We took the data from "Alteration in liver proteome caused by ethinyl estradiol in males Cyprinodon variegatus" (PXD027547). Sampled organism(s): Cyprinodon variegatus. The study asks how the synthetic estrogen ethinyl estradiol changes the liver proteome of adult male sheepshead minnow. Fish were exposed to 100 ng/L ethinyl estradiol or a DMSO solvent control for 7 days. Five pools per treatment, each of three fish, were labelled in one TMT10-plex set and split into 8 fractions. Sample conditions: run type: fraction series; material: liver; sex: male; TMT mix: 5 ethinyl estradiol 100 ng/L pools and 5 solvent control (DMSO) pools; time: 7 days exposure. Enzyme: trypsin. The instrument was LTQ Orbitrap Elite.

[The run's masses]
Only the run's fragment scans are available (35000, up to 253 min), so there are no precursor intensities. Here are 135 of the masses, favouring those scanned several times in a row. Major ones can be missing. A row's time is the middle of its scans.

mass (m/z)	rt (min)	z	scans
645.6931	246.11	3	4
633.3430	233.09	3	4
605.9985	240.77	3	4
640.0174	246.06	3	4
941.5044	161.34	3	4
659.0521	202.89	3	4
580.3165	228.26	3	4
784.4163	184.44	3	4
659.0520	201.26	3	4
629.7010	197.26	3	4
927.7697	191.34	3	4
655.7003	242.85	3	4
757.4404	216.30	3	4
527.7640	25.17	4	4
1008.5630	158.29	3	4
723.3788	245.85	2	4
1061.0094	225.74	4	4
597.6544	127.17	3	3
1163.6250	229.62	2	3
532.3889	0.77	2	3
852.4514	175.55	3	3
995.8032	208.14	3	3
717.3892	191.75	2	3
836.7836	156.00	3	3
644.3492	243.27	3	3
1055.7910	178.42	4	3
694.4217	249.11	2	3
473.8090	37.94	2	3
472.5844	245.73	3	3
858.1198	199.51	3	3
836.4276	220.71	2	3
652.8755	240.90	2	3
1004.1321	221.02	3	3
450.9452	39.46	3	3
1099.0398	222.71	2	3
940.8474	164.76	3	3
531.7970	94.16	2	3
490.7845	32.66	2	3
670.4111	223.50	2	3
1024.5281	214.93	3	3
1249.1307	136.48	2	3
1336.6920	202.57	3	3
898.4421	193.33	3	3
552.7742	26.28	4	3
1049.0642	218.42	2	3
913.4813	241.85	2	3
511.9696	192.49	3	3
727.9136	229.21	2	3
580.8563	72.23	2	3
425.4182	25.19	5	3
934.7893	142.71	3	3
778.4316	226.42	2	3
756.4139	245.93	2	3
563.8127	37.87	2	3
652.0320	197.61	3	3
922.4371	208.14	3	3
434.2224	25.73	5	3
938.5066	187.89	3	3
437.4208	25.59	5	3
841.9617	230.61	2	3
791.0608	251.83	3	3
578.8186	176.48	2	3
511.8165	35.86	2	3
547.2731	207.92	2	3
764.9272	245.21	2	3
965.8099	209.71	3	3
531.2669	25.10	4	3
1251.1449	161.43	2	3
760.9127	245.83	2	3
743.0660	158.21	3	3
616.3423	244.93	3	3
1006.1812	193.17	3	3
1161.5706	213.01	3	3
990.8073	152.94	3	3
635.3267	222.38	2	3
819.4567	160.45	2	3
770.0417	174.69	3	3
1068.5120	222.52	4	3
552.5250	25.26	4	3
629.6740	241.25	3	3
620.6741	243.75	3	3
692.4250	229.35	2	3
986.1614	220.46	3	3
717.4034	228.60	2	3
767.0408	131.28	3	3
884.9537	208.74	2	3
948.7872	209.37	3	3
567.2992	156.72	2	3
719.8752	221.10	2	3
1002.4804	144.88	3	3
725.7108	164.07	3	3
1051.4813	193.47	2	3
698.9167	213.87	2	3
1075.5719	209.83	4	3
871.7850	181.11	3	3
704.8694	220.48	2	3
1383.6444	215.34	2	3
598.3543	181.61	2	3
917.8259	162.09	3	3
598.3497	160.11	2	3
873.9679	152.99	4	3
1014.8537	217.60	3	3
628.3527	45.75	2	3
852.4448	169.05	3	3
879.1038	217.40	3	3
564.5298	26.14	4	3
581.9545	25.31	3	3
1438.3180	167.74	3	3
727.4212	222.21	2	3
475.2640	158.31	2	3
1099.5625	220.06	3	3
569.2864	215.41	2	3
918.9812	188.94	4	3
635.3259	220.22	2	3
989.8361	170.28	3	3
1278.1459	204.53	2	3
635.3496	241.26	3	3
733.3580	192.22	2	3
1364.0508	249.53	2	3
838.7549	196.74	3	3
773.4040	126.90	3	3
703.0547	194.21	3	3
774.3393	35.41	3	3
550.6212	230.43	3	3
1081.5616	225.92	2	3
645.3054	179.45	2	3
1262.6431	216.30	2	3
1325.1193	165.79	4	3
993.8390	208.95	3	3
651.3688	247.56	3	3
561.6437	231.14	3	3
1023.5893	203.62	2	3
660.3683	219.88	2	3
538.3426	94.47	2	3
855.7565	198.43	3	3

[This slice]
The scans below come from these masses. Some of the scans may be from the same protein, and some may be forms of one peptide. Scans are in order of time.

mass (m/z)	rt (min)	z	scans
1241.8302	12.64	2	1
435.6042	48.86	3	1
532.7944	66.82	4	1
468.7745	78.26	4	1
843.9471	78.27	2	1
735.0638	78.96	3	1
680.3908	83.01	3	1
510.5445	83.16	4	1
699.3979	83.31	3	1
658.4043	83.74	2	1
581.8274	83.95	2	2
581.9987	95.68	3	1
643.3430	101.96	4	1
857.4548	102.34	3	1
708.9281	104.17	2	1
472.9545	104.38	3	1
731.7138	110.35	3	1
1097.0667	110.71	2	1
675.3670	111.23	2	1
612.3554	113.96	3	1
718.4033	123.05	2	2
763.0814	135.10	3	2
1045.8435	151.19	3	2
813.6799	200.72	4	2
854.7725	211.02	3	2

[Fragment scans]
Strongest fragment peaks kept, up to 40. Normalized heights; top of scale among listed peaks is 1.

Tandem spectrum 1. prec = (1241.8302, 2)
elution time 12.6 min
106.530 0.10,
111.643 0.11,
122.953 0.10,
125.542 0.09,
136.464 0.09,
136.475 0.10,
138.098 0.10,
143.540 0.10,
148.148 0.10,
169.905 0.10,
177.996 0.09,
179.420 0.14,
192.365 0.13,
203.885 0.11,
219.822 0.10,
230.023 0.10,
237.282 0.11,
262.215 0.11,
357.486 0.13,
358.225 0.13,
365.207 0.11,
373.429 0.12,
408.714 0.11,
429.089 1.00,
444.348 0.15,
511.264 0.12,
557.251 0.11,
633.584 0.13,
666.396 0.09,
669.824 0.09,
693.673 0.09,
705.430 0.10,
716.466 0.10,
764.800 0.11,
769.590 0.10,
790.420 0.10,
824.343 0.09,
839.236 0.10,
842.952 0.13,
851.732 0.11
Proposed sequence: unknown

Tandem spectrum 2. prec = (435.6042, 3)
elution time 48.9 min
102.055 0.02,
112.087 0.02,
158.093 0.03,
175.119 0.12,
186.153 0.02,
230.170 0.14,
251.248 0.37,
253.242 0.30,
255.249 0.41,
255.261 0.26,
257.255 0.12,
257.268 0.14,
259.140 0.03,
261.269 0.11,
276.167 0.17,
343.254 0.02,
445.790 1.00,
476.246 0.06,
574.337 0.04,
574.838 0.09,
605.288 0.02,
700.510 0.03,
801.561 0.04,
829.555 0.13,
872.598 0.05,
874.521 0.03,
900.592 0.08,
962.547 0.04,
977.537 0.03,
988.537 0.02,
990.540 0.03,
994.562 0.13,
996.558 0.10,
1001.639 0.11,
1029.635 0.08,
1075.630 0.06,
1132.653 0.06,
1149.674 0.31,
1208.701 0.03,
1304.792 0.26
Proposed sequence: [TMT6plex]-LK[TMT6plex]EAETR, probability 95%
Matched peaks:
  1304.792 precursor
  276.167 y2
  230.170 tag ion
  829.555 b3
  175.119 y1
  1001.639 a5
  1029.635 b5
  900.592 b4
  476.246 y4
  872.598 a4
  962.547 y6
  801.561 a3
  700.510 b2
  158.093 y1-NH3
  259.140 y2-NH3
  112.087 imm R-NH3
  343.254 b1
  605.288 y5
  102.055 imm E

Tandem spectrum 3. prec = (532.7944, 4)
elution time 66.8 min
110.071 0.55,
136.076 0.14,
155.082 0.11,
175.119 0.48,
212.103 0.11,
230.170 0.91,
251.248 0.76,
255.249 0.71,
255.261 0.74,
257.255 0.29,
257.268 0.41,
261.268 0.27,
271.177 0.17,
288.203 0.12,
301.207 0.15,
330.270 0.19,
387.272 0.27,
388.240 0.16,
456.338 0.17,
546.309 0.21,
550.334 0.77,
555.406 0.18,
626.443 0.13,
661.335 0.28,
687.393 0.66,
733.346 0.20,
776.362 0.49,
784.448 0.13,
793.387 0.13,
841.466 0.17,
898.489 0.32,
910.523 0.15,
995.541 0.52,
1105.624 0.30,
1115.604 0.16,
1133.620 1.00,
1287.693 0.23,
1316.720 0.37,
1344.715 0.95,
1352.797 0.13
Proposed sequence: [TMT6plex]-ASGTN[Deamidated]DK[TMT6plex]PGGPHYVLR, probability 98%
Matched peaks:
  1133.620 b7
  1344.715 b10
  230.170 tag ion
  550.334 y4
  687.393 y5
  110.071 imm H
  995.541 y9
  776.362 b6
  175.119 y1
  1316.720 a10
  898.489 y8
  1105.624 a7
  661.335 b5
  387.272 y3
  1287.693 b9
  546.309 b4
  271.177 y2-NH3
  841.466 y7
  1115.604 b7-H2O
  388.240 b2
  301.207 b1
  136.076 imm Y
  784.448 y6
  1352.797 y10
  288.203 y2
  155.082 internal PG
  212.103 internal PGG

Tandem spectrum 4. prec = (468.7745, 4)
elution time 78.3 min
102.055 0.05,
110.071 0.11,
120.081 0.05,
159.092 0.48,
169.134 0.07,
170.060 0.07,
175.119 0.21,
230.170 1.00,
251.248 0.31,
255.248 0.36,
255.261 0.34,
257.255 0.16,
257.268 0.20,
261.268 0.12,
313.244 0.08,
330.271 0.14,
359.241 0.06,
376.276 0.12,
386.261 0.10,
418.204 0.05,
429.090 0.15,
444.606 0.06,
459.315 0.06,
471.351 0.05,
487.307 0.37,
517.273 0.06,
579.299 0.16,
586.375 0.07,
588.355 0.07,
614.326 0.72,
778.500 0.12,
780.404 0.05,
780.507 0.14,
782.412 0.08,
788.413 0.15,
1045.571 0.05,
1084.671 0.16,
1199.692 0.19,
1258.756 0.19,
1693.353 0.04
Proposed sequence: K[TMT6plex]EWDLK[TMT6plex]PVQDR, probability 75%; alternatively [TMT6plex]-KEWDLK[TMT6plex]PVQDR, probability 25%
Matched peaks for the first candidate:
  230.170 tag ion
  614.326 y5
  159.092 imm W
  487.307 b2
  175.119 y1
  1258.756 b6
  1199.692 y8
  1084.671 y7
  788.413 b4
  330.271 a1
  586.375 internal DLK[TMT6plex]
  517.273 y4
  459.315 a2
  418.204 y3
  102.055 imm E

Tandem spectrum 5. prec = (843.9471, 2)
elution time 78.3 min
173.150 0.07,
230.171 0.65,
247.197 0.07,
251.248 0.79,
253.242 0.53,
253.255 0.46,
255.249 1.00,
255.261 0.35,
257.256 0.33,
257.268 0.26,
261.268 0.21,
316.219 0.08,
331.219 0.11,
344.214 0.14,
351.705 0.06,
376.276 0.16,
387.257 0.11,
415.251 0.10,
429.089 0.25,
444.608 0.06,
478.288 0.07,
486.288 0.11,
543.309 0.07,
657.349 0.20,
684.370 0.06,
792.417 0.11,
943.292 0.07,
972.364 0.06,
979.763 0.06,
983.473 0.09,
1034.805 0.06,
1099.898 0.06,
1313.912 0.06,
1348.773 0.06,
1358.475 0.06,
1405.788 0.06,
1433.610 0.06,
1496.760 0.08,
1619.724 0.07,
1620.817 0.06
Proposed sequence: [TMT6plex]-NAAGNYYVNDK[TMT6plex], probability 90%
Matched peaks:
  230.171 tag ion
  657.349 b5
  376.276 y1
  344.214 b1
  486.288 b3
  387.257 a2
  415.251 b2
  983.473 b7
  316.219 a1
  543.309 b4

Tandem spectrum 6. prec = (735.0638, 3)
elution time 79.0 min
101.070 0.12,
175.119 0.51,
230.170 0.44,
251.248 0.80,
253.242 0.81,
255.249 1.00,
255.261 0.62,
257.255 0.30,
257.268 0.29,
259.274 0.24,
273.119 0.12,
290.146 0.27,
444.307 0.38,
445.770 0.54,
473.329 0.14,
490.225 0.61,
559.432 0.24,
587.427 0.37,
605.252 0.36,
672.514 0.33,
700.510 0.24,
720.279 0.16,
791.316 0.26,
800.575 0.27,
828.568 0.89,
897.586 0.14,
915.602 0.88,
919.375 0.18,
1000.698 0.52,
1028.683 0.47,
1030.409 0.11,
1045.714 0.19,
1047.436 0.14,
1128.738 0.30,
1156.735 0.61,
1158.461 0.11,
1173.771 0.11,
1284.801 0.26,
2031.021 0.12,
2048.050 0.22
Proposed sequence: [TMT6plex]-K[TMT6plex]IQSLQQQADDAEDR, probability 99%
Matched peaks:
  828.568 b3
  915.602 b4
  490.225 y4
  1156.735 b6
  175.119 y1
  1028.683 b5
  230.170 tag ion
  587.427 b1
  605.252 y5
  672.514 a2
  800.575 a3
  290.146 y2
  791.316 y7
  1284.801 b7
  700.510 b2
  559.432 a1
  919.375 y8
  720.279 y6
  897.586 b4-H2O
  1047.436 y9
  273.119 y2-NH3
  101.070 imm Q
  1158.461 y10-NH3
  1030.409 y9-NH3

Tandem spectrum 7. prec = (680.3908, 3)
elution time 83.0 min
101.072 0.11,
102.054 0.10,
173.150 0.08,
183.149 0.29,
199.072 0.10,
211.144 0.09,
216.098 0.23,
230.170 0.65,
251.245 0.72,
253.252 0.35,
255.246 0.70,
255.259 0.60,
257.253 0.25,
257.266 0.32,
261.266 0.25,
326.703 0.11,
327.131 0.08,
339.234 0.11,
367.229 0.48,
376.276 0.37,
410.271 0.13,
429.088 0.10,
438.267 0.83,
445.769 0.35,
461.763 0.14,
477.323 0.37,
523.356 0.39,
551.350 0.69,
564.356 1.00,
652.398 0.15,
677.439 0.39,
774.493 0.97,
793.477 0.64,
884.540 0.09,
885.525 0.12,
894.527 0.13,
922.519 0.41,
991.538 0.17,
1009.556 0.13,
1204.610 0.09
Proposed sequence: [TMT6plex]-HAIELESQQPISTK[TMT6plex], probability 99%
Matched peaks:
  564.356 y3
  774.493 y5
  438.267 b2
  551.350 b3
  230.170 tag ion
  793.477 b5
  367.229 b1
  922.519 b6
  677.439 y4
  523.356 a3
  376.276 y1
  477.323 y2
  183.149 internal PI-CO
  216.098 internal SQ
  991.538 b7-H2O
  461.763 b6^2
  894.527 a6
  1009.556 b7
  410.271 a2
  885.525 y6-NH3
  101.072 imm Q
  339.234 a1
  102.054 imm E
  211.144 internal PI
  884.540 y6-H2O

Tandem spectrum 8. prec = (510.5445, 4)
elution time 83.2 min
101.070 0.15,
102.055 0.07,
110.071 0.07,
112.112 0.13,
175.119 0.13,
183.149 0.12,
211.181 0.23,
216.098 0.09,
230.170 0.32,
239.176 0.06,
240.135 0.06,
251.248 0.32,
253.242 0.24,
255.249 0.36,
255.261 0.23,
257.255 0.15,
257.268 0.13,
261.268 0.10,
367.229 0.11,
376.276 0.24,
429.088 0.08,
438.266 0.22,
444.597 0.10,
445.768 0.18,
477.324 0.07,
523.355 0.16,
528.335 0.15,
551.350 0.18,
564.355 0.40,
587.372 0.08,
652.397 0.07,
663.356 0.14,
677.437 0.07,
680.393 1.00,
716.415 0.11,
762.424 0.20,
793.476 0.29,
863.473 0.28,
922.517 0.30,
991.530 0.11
Same neutral mass as scan 7, at another charge and at about the same time. Recurring here: that scan's b2, b3, b5, b6, y1, y2, y3 and y4.
Proposed sequence: [TMT6plex]-HAIELESQQPISTK[TMT6plex], probability 99%
Matched peaks:
  680.393 b4
  564.355 y3
  230.170 tag ion
  922.517 b6
  793.476 b5
  376.276 y1
  438.266 b2
  551.350 b3
  523.355 a3
  101.070 imm Q
  367.229 b1
  216.098 internal SQ
  652.397 a4
  677.437 y4
  110.071 imm H
  477.324 y2
  102.055 imm E

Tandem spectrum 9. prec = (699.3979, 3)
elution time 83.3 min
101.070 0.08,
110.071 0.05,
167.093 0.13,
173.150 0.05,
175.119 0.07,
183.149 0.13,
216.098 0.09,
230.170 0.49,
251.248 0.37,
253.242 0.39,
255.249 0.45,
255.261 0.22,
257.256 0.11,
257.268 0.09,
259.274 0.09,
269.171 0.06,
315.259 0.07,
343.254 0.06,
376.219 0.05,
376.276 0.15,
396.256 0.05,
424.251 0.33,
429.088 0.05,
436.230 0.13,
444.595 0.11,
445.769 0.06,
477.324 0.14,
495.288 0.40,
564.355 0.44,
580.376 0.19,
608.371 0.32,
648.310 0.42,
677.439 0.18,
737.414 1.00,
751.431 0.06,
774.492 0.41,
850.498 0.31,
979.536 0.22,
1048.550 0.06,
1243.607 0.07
Against scan 7, this peptide measures about 57.02 Da heavier. The peaks in common include that scan's y1, y2, y3, y4 and y5. Moved by the same mass: that scan's b1 to 424.251, b2 to 495.288, b3 to 608.371, b5 to 850.498, b6 to 979.536.
Proposed sequence: [TMT6plex]-H[Carbamidomethyl]AIELESQQPISTK[TMT6plex], probability 90%
Matched peaks:
  737.414 b4
  230.170 tag ion
  564.355 y3
  774.492 y5
  495.288 b2
  424.251 b1
  608.371 b3
  850.498 b5
  979.536 b6
  580.376 a3
  677.439 y4
  376.276 y1
  477.324 y2
  216.098 internal SQ
  101.070 imm Q
  396.256 a1
  110.071 imm H

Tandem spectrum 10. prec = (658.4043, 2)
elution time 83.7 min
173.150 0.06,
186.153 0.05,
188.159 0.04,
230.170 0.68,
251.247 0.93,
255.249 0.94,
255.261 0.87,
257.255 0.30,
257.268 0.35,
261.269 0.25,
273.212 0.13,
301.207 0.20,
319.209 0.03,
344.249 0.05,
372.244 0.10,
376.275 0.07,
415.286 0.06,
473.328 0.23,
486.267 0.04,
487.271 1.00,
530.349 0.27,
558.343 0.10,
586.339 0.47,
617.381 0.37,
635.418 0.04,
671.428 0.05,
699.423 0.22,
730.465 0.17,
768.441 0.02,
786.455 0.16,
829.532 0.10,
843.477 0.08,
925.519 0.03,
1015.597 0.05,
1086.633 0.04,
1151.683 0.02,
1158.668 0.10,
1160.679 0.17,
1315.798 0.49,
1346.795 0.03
Proposed sequence: [TMT6plex]-AADVISGPK[TMT6plex], probability 99%
Matched peaks:
  487.271 b3
  230.170 tag ion
  1315.798 precursor
  586.339 b4
  617.381 y4
  530.349 y3
  473.328 y2
  699.423 b5
  301.207 b1
  730.465 y5
  786.455 b6
  273.212 a1
  829.532 y6
  372.244 b2
  558.343 a4
  843.477 b7
  376.275 y1
  344.249 a2
  1015.597 y8
  671.428 a5
  768.441 b6-H2O

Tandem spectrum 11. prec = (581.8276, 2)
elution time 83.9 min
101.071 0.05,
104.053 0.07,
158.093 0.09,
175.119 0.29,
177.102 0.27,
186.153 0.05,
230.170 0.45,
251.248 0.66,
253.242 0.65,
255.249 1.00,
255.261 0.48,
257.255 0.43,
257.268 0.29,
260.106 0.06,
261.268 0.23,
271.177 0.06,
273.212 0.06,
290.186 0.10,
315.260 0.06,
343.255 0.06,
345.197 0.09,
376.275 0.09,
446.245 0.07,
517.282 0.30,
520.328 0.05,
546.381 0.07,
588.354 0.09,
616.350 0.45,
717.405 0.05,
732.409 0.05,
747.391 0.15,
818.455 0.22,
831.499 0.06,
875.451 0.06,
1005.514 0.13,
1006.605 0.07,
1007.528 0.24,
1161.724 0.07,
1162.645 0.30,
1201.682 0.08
Proposed sequence: [TMT6plex]-DTAVMQLR, probability 99%
Matched peaks:
  616.350 b4
  230.170 tag ion
  1162.645 precursor
  517.282 b3
  175.119 y1
  818.455 y7
  747.391 b5
  588.354 a4
  158.093 y1-NH3
  345.197 b1
  104.053 imm M
  446.245 b2
  271.177 y2-NH3
  875.451 b6
  101.071 imm Q
  717.405 y6

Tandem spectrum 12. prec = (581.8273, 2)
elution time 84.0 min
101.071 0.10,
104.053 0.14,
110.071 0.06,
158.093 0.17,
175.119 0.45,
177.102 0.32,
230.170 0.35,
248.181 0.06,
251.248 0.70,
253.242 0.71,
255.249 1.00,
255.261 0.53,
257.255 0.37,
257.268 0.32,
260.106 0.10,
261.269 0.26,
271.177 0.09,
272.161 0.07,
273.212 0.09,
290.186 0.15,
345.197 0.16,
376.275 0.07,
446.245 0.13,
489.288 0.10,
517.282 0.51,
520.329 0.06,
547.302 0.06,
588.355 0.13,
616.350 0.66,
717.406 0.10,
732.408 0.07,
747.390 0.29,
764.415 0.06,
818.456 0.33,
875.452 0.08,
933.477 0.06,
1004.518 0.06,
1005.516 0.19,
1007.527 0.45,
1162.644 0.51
Same precursor as scan 11 and at about the same time. Shared peaks include that scan's b2, b3, b4, b5, b6, y1, y6 and y7.
Proposed sequence: [TMT6plex]-DTAVMQLR, probability 99%
Matched peaks:
  616.350 b4
  1162.644 precursor
  517.282 b3
  175.119 y1
  230.170 tag ion
  818.456 y7
  747.390 b5
  158.093 y1-NH3
  345.197 b1
  104.053 imm M
  446.245 b2
  588.355 a4
  489.288 a3
  101.071 imm Q
  717.406 y6
  271.177 y2-NH3
  875.452 b6
  272.161 internal TAV
  547.302 y4

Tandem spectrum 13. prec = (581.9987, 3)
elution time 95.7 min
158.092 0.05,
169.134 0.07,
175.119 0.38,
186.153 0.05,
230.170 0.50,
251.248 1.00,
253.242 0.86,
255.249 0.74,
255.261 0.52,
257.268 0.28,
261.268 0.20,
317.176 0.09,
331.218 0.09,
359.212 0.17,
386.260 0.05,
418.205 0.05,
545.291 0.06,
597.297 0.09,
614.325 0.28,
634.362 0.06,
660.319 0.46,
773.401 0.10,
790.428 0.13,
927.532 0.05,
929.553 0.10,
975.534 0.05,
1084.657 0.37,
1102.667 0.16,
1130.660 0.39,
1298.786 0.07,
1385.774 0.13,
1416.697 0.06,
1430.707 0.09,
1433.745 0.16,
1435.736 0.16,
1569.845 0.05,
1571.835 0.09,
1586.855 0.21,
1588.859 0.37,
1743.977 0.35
Proposed sequence: [TMT6plex]-EWDLK[TMT6plex]PVQDR, probability 99%
Matched peaks:
  230.170 tag ion
  660.319 b3
  1130.660 b5
  175.119 y1
  1084.657 y7
  1743.977 precursor
  614.325 y5
  359.212 b1
  1102.667 a5
  1385.774 y9
  773.401 b4
  331.218 a1
  597.297 y5-NH3
  545.291 b2
  418.205 y3
  158.092 y1-NH3

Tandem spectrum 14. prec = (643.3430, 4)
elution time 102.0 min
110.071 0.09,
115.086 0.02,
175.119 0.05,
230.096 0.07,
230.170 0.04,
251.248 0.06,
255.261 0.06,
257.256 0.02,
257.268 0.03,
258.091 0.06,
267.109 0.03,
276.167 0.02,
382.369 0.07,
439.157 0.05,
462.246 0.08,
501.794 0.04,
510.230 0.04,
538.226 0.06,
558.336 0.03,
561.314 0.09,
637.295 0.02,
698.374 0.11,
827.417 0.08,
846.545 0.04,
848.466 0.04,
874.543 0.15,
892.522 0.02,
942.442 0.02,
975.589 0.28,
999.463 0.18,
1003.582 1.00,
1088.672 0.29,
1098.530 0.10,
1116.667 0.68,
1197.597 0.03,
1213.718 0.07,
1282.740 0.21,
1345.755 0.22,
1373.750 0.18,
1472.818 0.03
Proposed sequence: [TMT6plex]-GK[TMT6plex]TEEIPC[Carbamidomethyl]VVGDEHVWTR, probability 99%
Matched peaks:
  1003.582 b5
  1116.667 b6
  1088.672 a6
  975.589 a5
  1345.755 a8
  1373.750 b8
  999.463 y8
  874.543 b4
  698.374 y5
  1098.530 y9
  110.071 imm H
  561.314 y4
  462.246 y3
  827.417 y6
  1213.718 b7
  230.096 internal PC[Carbamidomethyl]-CO
  258.091 internal PC[Carbamidomethyl]
  439.157 internal GDEH
  175.119 y1
  230.170 tag ion
  846.545 a4
  1472.818 b9
  267.109 internal EH
  1197.597 y10
  942.442 y7
  276.167 y2

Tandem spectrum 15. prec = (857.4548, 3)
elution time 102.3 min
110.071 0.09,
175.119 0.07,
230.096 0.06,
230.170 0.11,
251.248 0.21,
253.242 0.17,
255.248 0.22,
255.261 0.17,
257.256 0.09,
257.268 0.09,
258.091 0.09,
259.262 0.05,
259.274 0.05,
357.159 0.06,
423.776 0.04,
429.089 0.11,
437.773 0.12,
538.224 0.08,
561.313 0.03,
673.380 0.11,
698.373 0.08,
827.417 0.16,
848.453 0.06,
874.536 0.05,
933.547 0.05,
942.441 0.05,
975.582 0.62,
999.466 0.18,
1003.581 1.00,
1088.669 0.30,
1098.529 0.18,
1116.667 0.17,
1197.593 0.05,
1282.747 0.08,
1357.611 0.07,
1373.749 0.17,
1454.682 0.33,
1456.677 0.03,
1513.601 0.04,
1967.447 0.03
The same neutral mass as scan 14, at another charge and at about the same time. The peaks in common include scan 14's y1, y4, y5, y6, y7, y8, y9 and y10.
Proposed sequence: [TMT6plex]-GK[TMT6plex]TEEIPC[Carbamidomethyl]VVGDEHVWTR, probability 99%
Matched peaks:
  1003.581 b5
  975.582 a5
  1454.682 y12
  1088.669 a6
  1098.529 y9
  999.466 y8
  1373.749 b8
  1116.667 b6
  827.417 y6
  437.773 b4^2
  230.170 tag ion
  110.071 imm H
  258.091 internal PC[Carbamidomethyl]
  698.373 y5
  175.119 y1
  357.159 internal PC[Carbamidomethyl]V
  230.096 internal PC[Carbamidomethyl]-CO
  874.536 b4
  942.441 y7
  1197.593 y10
  561.313 y4

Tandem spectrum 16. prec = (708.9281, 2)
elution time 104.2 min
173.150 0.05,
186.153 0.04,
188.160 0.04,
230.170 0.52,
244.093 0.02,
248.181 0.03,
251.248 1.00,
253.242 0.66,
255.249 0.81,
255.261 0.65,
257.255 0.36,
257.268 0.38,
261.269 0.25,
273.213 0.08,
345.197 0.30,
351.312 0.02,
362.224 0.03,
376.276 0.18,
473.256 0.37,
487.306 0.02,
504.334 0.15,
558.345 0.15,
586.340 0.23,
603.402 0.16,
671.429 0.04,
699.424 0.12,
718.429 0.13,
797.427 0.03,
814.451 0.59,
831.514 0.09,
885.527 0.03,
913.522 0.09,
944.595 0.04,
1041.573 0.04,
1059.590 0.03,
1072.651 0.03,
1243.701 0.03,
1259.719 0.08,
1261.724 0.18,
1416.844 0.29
Proposed sequence: [TMT6plex]-DQLLDVQK[TMT6plex], probability 99%
Matched peaks:
  814.451 b5
  230.170 tag ion
  473.256 b2
  345.197 b1
  1416.844 precursor
  586.340 b3
  376.276 y1
  603.402 y3
  558.345 a3
  504.334 y2
  718.429 y4
  699.424 b4
  913.522 b6
  831.514 y5
  1041.573 b7
  671.429 a4
  944.595 y6
  797.427 b5-NH3
  1072.651 y7
  885.527 a6
  487.306 y2-NH3

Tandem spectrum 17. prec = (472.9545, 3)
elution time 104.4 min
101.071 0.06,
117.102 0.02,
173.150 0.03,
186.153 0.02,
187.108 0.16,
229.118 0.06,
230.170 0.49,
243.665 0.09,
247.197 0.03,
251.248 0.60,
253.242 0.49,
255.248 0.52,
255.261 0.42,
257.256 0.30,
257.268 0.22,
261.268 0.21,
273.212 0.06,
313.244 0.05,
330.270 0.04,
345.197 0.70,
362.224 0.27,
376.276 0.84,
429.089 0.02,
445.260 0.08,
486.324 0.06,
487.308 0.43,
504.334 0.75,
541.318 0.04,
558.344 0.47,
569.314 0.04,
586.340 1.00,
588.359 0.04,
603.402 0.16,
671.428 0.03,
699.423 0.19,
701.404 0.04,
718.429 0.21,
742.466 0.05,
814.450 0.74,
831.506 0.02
The same neutral mass as scan 16, in a different charge state and at about the same time. Recurring here: that scan's b3, b4, b5, y1, y2, y3, y4 and y5.
Proposed sequence: [TMT6plex]-DQLLDVQK[TMT6plex], probability 99%
Matched peaks:
  586.340 b3
  376.276 y1
  504.334 y2
  814.450 b5
  345.197 b1
  230.170 tag ion
  558.344 a3
  487.308 y2-NH3
  718.429 y4
  699.423 b4
  603.402 y3
  445.260 a2
  101.071 imm Q
  229.118 internal LD
  486.324 y2-H2O
  569.314 b3-NH3
  701.404 y4-NH3
  671.428 a4
  831.506 y5

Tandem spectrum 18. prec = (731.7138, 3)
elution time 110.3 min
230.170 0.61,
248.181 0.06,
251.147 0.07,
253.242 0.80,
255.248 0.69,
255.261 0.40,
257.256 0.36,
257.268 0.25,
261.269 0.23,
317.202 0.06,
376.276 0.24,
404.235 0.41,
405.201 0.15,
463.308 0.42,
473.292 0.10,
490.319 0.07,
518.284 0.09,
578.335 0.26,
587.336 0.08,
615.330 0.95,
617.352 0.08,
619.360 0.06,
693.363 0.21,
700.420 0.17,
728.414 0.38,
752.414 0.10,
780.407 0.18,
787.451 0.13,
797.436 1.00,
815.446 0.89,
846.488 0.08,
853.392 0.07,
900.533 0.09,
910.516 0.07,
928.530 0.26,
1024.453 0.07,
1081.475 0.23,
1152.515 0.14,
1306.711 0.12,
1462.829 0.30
Proposed sequence: [TMT6plex]-SSPNLSIIAGGNC[Carbamidomethyl]DDSK[TMT6plex], probability 99%
Matched peaks:
  797.436 b6-H2O
  615.330 b4
  815.446 b6
  230.170 tag ion
  463.308 y2
  404.235 b2
  728.414 b5
  578.335 y3
  928.530 b7
  376.276 y1
  1081.475 y8
  693.363 y4
  700.420 a5
  1152.515 y9
  787.451 a6
  473.292 a3
  900.533 a7
  587.336 a4
  853.392 y5
  1024.453 y7
  910.516 b7-H2O
  317.202 b1

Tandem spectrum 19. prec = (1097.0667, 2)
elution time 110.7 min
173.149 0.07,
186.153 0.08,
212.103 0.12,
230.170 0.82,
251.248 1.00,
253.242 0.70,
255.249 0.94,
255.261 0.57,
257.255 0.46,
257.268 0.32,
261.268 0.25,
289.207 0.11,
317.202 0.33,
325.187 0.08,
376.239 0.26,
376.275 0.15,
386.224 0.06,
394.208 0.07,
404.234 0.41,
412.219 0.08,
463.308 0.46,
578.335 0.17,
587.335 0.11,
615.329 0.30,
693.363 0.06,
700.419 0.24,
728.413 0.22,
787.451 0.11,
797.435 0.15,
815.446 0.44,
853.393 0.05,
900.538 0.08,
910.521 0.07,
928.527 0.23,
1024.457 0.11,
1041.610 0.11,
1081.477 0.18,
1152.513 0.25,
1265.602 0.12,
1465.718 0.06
The same neutral mass as scan 18, in a different charge state and at about the same time. Recurring here: scan 18's y1, y2, y3, y4, y5, y7, y8 and y9.
Proposed sequence: [TMT6plex]-SSPNLSIIAGGNC[Carbamidomethyl]DDSK[TMT6plex], probability 99%
Matched peaks:
  230.170 tag ion
  463.308 y2
  815.446 b6
  404.234 b2
  317.202 b1
  615.329 b4
  376.239 a2
  1152.513 y9
  700.419 a5
  928.527 b7
  728.413 b5
  1081.477 y8
  578.335 y3
  376.275 y1
  797.435 b6-H2O
  1265.602 y10
  212.103 internal PN
  587.335 a4
  1024.457 y7
  787.451 a6
  289.207 a1
  1041.610 b8
  412.219 internal SPNL
  900.538 a7
  325.187 internal PNL
  910.521 b7-H2O
  693.363 y4
  386.224 b2-H2O
  1465.718 y12
  853.393 y5

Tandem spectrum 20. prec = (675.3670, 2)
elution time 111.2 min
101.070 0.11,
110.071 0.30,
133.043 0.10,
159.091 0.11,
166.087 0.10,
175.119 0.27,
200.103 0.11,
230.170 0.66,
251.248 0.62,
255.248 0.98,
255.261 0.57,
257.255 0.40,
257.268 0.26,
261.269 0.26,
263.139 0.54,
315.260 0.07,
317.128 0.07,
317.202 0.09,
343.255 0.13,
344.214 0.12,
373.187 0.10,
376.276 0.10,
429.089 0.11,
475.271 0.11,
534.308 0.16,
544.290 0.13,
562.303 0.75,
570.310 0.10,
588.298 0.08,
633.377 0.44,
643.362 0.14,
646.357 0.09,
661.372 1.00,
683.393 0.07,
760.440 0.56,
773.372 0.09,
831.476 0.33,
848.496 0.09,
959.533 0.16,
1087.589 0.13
Proposed sequence: [TMT6plex]-STGSVVAQQPF, probability 99%
Matched peaks:
  661.372 b5
  562.303 b4
  230.170 tag ion
  760.440 b6
  263.139 y2
  633.377 a5
  831.476 b7
  959.533 b8
  534.308 a4
  643.362 b5-H2O
  544.290 b4-H2O
  1087.589 b9
  475.271 b3
  101.070 imm Q
  373.187 y3-H2O
  166.087 y1
  317.202 b1

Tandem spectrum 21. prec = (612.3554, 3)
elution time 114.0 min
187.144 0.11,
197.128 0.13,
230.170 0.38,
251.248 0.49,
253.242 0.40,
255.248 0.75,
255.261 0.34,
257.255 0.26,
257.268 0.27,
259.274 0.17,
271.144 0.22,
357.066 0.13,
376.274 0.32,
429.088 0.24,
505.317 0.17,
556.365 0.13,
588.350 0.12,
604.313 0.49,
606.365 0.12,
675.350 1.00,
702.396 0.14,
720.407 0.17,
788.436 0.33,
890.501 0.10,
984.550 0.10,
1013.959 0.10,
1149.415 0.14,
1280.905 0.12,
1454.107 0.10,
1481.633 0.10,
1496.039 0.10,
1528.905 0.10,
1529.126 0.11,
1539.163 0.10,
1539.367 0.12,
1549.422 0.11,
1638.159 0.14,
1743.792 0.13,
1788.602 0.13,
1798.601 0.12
Proposed sequence: [TMT6plex]-ESSAALLTINTEK[TMT6plex], probability 99%
Matched peaks:
  675.350 b5
  604.313 b4
  230.170 tag ion
  788.436 b6
  376.274 y1
  720.407 y4
  505.317 y2
  702.396 y4-H2O
  606.365 y3
  588.350 y3-H2O
  984.550 b8-H2O

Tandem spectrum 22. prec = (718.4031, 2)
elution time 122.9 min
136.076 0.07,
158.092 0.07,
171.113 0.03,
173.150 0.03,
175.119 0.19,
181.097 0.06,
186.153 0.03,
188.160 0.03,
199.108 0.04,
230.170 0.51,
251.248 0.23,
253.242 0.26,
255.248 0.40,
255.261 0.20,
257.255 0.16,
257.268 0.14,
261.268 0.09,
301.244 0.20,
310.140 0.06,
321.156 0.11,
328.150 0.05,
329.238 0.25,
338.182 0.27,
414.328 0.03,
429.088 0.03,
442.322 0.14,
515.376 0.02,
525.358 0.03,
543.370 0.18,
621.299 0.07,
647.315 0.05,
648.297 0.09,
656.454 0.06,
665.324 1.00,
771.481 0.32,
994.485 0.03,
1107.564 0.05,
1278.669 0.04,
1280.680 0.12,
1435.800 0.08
Proposed sequence: [TMT6plex]-VLTIDPTEYR, probability 99%
Matched peaks:
  665.324 y5
  230.170 tag ion
  771.481 b5
  338.182 y2
  329.238 b1
  301.244 a1
  175.119 y1
  543.370 b3
  442.322 b2
  321.156 y2-NH3
  648.297 y5-NH3
  1435.800 precursor
  136.076 imm Y
  158.092 y1-NH3
  181.097 internal PT-H2O
  310.140 internal PTE-H2O
  656.454 b4
  647.315 y5-H2O
  328.150 internal PTE
  1107.564 y9
  199.108 internal PT
  994.485 y8
  171.113 internal PT-CO
  414.328 a2
  525.358 b3-H2O
  515.376 a3

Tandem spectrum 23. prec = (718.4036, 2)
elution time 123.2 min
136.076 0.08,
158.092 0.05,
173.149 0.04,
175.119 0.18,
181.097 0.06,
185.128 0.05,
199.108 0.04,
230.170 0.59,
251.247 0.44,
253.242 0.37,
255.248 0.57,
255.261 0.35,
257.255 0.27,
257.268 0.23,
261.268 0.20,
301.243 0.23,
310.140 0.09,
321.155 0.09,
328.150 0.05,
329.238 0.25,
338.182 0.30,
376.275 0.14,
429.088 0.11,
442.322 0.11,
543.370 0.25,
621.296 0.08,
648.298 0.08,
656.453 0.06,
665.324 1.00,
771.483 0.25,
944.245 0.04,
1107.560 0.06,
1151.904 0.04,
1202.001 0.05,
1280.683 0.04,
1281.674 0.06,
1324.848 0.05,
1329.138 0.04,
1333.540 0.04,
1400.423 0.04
The same precursor as scan 22 and at about the same time. Shared peaks include scan 22's b2, b3, b4, b5, y1, y2, y5 and y9.
Proposed sequence: [TMT6plex]-VLTIDPTEYR, probability 99%
Matched peaks:
  665.324 y5
  230.170 tag ion
  338.182 y2
  543.370 b3
  329.238 b1
  771.483 b5
  301.243 a1
  175.119 y1
  442.322 b2
  310.140 internal PTE-H2O
  321.155 y2-NH3
  136.076 imm Y
  648.298 y5-NH3
  656.453 b4
  1107.560 y9
  181.097 internal PT-H2O
  158.092 y1-NH3
  328.150 internal PTE
  199.108 internal PT

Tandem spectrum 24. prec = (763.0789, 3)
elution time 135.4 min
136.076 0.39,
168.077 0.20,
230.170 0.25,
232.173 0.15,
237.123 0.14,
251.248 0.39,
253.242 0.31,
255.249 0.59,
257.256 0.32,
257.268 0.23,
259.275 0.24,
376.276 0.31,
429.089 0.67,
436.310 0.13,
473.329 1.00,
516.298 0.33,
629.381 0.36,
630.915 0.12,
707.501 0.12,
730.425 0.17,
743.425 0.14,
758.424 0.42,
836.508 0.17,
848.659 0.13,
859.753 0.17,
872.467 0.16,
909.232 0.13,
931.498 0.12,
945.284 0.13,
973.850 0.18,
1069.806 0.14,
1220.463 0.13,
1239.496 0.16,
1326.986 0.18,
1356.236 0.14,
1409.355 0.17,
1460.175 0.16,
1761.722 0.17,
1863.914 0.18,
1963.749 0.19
Proposed sequence: [TMT6plex]-ATNLENSTYDLYSIPK[TMT6plex], probability 90%
Matched peaks:
  473.329 y2
  758.424 b5
  136.076 imm Y
  629.381 b4
  516.298 b3
  376.276 y1
  230.170 tag ion
  730.425 a5
  836.508 y5
  872.467 b6

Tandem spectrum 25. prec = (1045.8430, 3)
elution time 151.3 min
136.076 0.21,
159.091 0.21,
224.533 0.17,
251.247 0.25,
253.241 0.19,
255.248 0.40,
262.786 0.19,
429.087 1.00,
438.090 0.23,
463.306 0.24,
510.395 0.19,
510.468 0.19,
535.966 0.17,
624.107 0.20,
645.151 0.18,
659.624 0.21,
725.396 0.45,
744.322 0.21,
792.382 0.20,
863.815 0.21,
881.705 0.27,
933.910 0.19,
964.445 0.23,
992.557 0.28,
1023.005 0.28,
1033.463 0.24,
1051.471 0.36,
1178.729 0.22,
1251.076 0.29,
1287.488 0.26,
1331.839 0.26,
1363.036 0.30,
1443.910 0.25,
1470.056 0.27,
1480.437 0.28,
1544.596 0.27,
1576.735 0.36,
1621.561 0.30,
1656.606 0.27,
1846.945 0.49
Proposed sequence: [TMT6plex]-DSEQTSSSLYSQNDVWSPAVDFSK[TMT6plex], probability 60%; alternatively none of these, probability 40%
Matched peaks:
  725.396 y4
  1051.471 b8
  992.557 y7
  1033.463 b8-H2O
  463.306 y2
  964.445 b7
  136.076 imm Y
  159.091 imm W

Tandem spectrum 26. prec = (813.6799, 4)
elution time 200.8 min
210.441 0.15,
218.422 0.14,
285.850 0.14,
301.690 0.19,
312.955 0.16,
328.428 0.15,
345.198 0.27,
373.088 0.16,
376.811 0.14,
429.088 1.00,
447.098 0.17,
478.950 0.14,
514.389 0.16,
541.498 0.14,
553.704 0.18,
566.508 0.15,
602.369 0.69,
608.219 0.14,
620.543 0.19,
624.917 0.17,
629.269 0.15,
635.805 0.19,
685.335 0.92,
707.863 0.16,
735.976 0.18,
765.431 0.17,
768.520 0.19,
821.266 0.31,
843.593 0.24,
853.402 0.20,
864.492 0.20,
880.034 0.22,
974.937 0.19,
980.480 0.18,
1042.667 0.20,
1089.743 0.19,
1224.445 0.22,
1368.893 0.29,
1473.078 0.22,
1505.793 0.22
Proposed sequence: [TMT6plex]-DPQDPIMNEEIFGPVLTVYVYPEK[TMT6plex], probability 60%; alternatively none of these, probability 40%
Matched peaks:
  685.335 b4
  602.369 y3
  345.198 b1
  864.492 y5
  301.690 y3^2
  765.431 y4

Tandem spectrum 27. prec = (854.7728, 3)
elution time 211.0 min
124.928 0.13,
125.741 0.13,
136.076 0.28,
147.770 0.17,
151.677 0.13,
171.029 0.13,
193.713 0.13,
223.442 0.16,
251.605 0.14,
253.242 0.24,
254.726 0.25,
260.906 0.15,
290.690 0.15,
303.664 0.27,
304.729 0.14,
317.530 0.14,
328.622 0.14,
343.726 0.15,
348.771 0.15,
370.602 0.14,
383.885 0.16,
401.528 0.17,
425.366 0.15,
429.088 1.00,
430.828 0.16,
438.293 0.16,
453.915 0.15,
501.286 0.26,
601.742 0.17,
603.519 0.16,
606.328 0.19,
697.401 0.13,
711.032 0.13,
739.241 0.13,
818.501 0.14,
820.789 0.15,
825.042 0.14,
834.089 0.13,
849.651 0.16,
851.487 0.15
Proposed sequence: no peptide assigned

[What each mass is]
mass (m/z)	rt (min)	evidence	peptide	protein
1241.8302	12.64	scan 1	unassigned	-
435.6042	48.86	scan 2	[TMT6plex]-LK[TMT6plex]EAETR	Tropomyosin 4a (A0A3Q2C9B2)
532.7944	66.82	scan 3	[TMT6plex]-ASGTN[Deamidated]DK[TMT6plex]PGGPHYVLR	Multifunctional fusion protein (A0A3Q2EDG7)
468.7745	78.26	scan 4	K[TMT6plex]EWDLK[TMT6plex]PVQDR (site uncertain)	Multifunctional fusion protein (A0A3Q2EDG7)
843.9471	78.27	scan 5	[TMT6plex]-NAAGNYYVNDK[TMT6plex]	Multifunctional fusion protein (A0A3Q2EDG7)
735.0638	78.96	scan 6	[TMT6plex]-K[TMT6plex]IQSLQQQADDAEDR	Tropomyosin 4a (A0A3Q2C9B2)
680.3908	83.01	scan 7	[TMT6plex]-HAIELESQQPISTK[TMT6plex]	Multifunctional fusion protein (A0A3Q2EDG7)
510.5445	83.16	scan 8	[TMT6plex]-HAIELESQQPISTK[TMT6plex]	Multifunctional fusion protein (A0A3Q2EDG7)
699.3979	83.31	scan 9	[TMT6plex]-H[Carbamidomethyl]AIELESQQPISTK[TMT6plex]	Multifunctional fusion protein (A0A3Q2EDG7)
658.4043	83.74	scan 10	[TMT6plex]-AADVISGPK[TMT6plex]	Multifunctional fusion protein (A0A3Q2EDG7)
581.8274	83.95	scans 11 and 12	[TMT6plex]-DTAVMQLR	Coatomer subunit alpha (A0A3Q2DRP1)
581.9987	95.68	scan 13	[TMT6plex]-EWDLK[TMT6plex]PVQDR	Multifunctional fusion protein (A0A3Q2EDG7)
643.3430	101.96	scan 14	[TMT6plex]-GK[TMT6plex]TEEIPC[Carbamidomethyl]VVGDEHVWTR	Multifunctional fusion protein (A0A3Q2EDG7)
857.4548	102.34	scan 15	[TMT6plex]-GK[TMT6plex]TEEIPC[Carbamidomethyl]VVGDEHVWTR	Multifunctional fusion protein (A0A3Q2EDG7)
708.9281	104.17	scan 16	[TMT6plex]-DQLLDVQK[TMT6plex]	Multifunctional fusion protein (A0A3Q2EDG7)
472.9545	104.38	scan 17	[TMT6plex]-DQLLDVQK[TMT6plex]	Multifunctional fusion protein (A0A3Q2EDG7)
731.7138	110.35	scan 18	[TMT6plex]-SSPNLSIIAGGNC[Carbamidomethyl]DDSK[TMT6plex]	Multifunctional fusion protein (A0A3Q2EDG7)
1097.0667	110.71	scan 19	[TMT6plex]-SSPNLSIIAGGNC[Carbamidomethyl]DDSK[TMT6plex]	Multifunctional fusion protein (A0A3Q2EDG7)
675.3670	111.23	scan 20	[TMT6plex]-STGSVVAQQPF	Multifunctional fusion protein (A0A3Q2EDG7)
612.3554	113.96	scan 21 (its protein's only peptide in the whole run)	[TMT6plex]-ESSAALLTINTEK[TMT6plex]	AP-3 complex subunit beta (A0A3Q2CYV7) (rests on one peptide)
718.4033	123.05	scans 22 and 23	[TMT6plex]-VLTIDPTEYR	Coatomer subunit alpha (A0A3Q2DRP1)
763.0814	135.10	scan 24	[TMT6plex]-ATNLENSTYDLYSIPK[TMT6plex]	Coatomer subunit alpha (A0A3Q2DRP1)
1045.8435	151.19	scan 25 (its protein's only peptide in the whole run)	[TMT6plex]-DSEQTSSSLYSQNDVWSPAVDFSK[TMT6plex] (uncertain)	Amine oxidase (A0A3Q2GN50), if the peptide is right (rests on one peptide)
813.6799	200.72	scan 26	[TMT6plex]-DPQDPIMNEEIFGPVLTVYVYPEK[TMT6plex] (uncertain)	Multifunctional fusion protein (A0A3Q2EDG7), if the peptide is right
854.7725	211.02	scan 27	unassigned	-

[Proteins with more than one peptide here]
- Scans 2 and 6: 2 peptides of Tropomyosin 4a (A0A3Q2C9B2). These scans cover residues 13-27 and 196-202 of its 248 residues.
- Scans 3, 4, 5, 7, 8, 9, 10, 13, 14, 15, 16, 17, 18, 19 and 20: 10 peptides of Multifunctional fusion protein (A0A3Q2EDG7). These scans cover residues 52-69, 107-117, 124-132, 169-182, 359-366, 402-418, 492-513 and 518-533 of its 556 residues. Scan 26 may belong here too.
- Scans 11, 12, 22, 23 and 24: 3 peptides of Coatomer subunit alpha (A0A3Q2DRP1). These scans cover residues 351-358, 383-398 and 589-598 of its 1222 residues.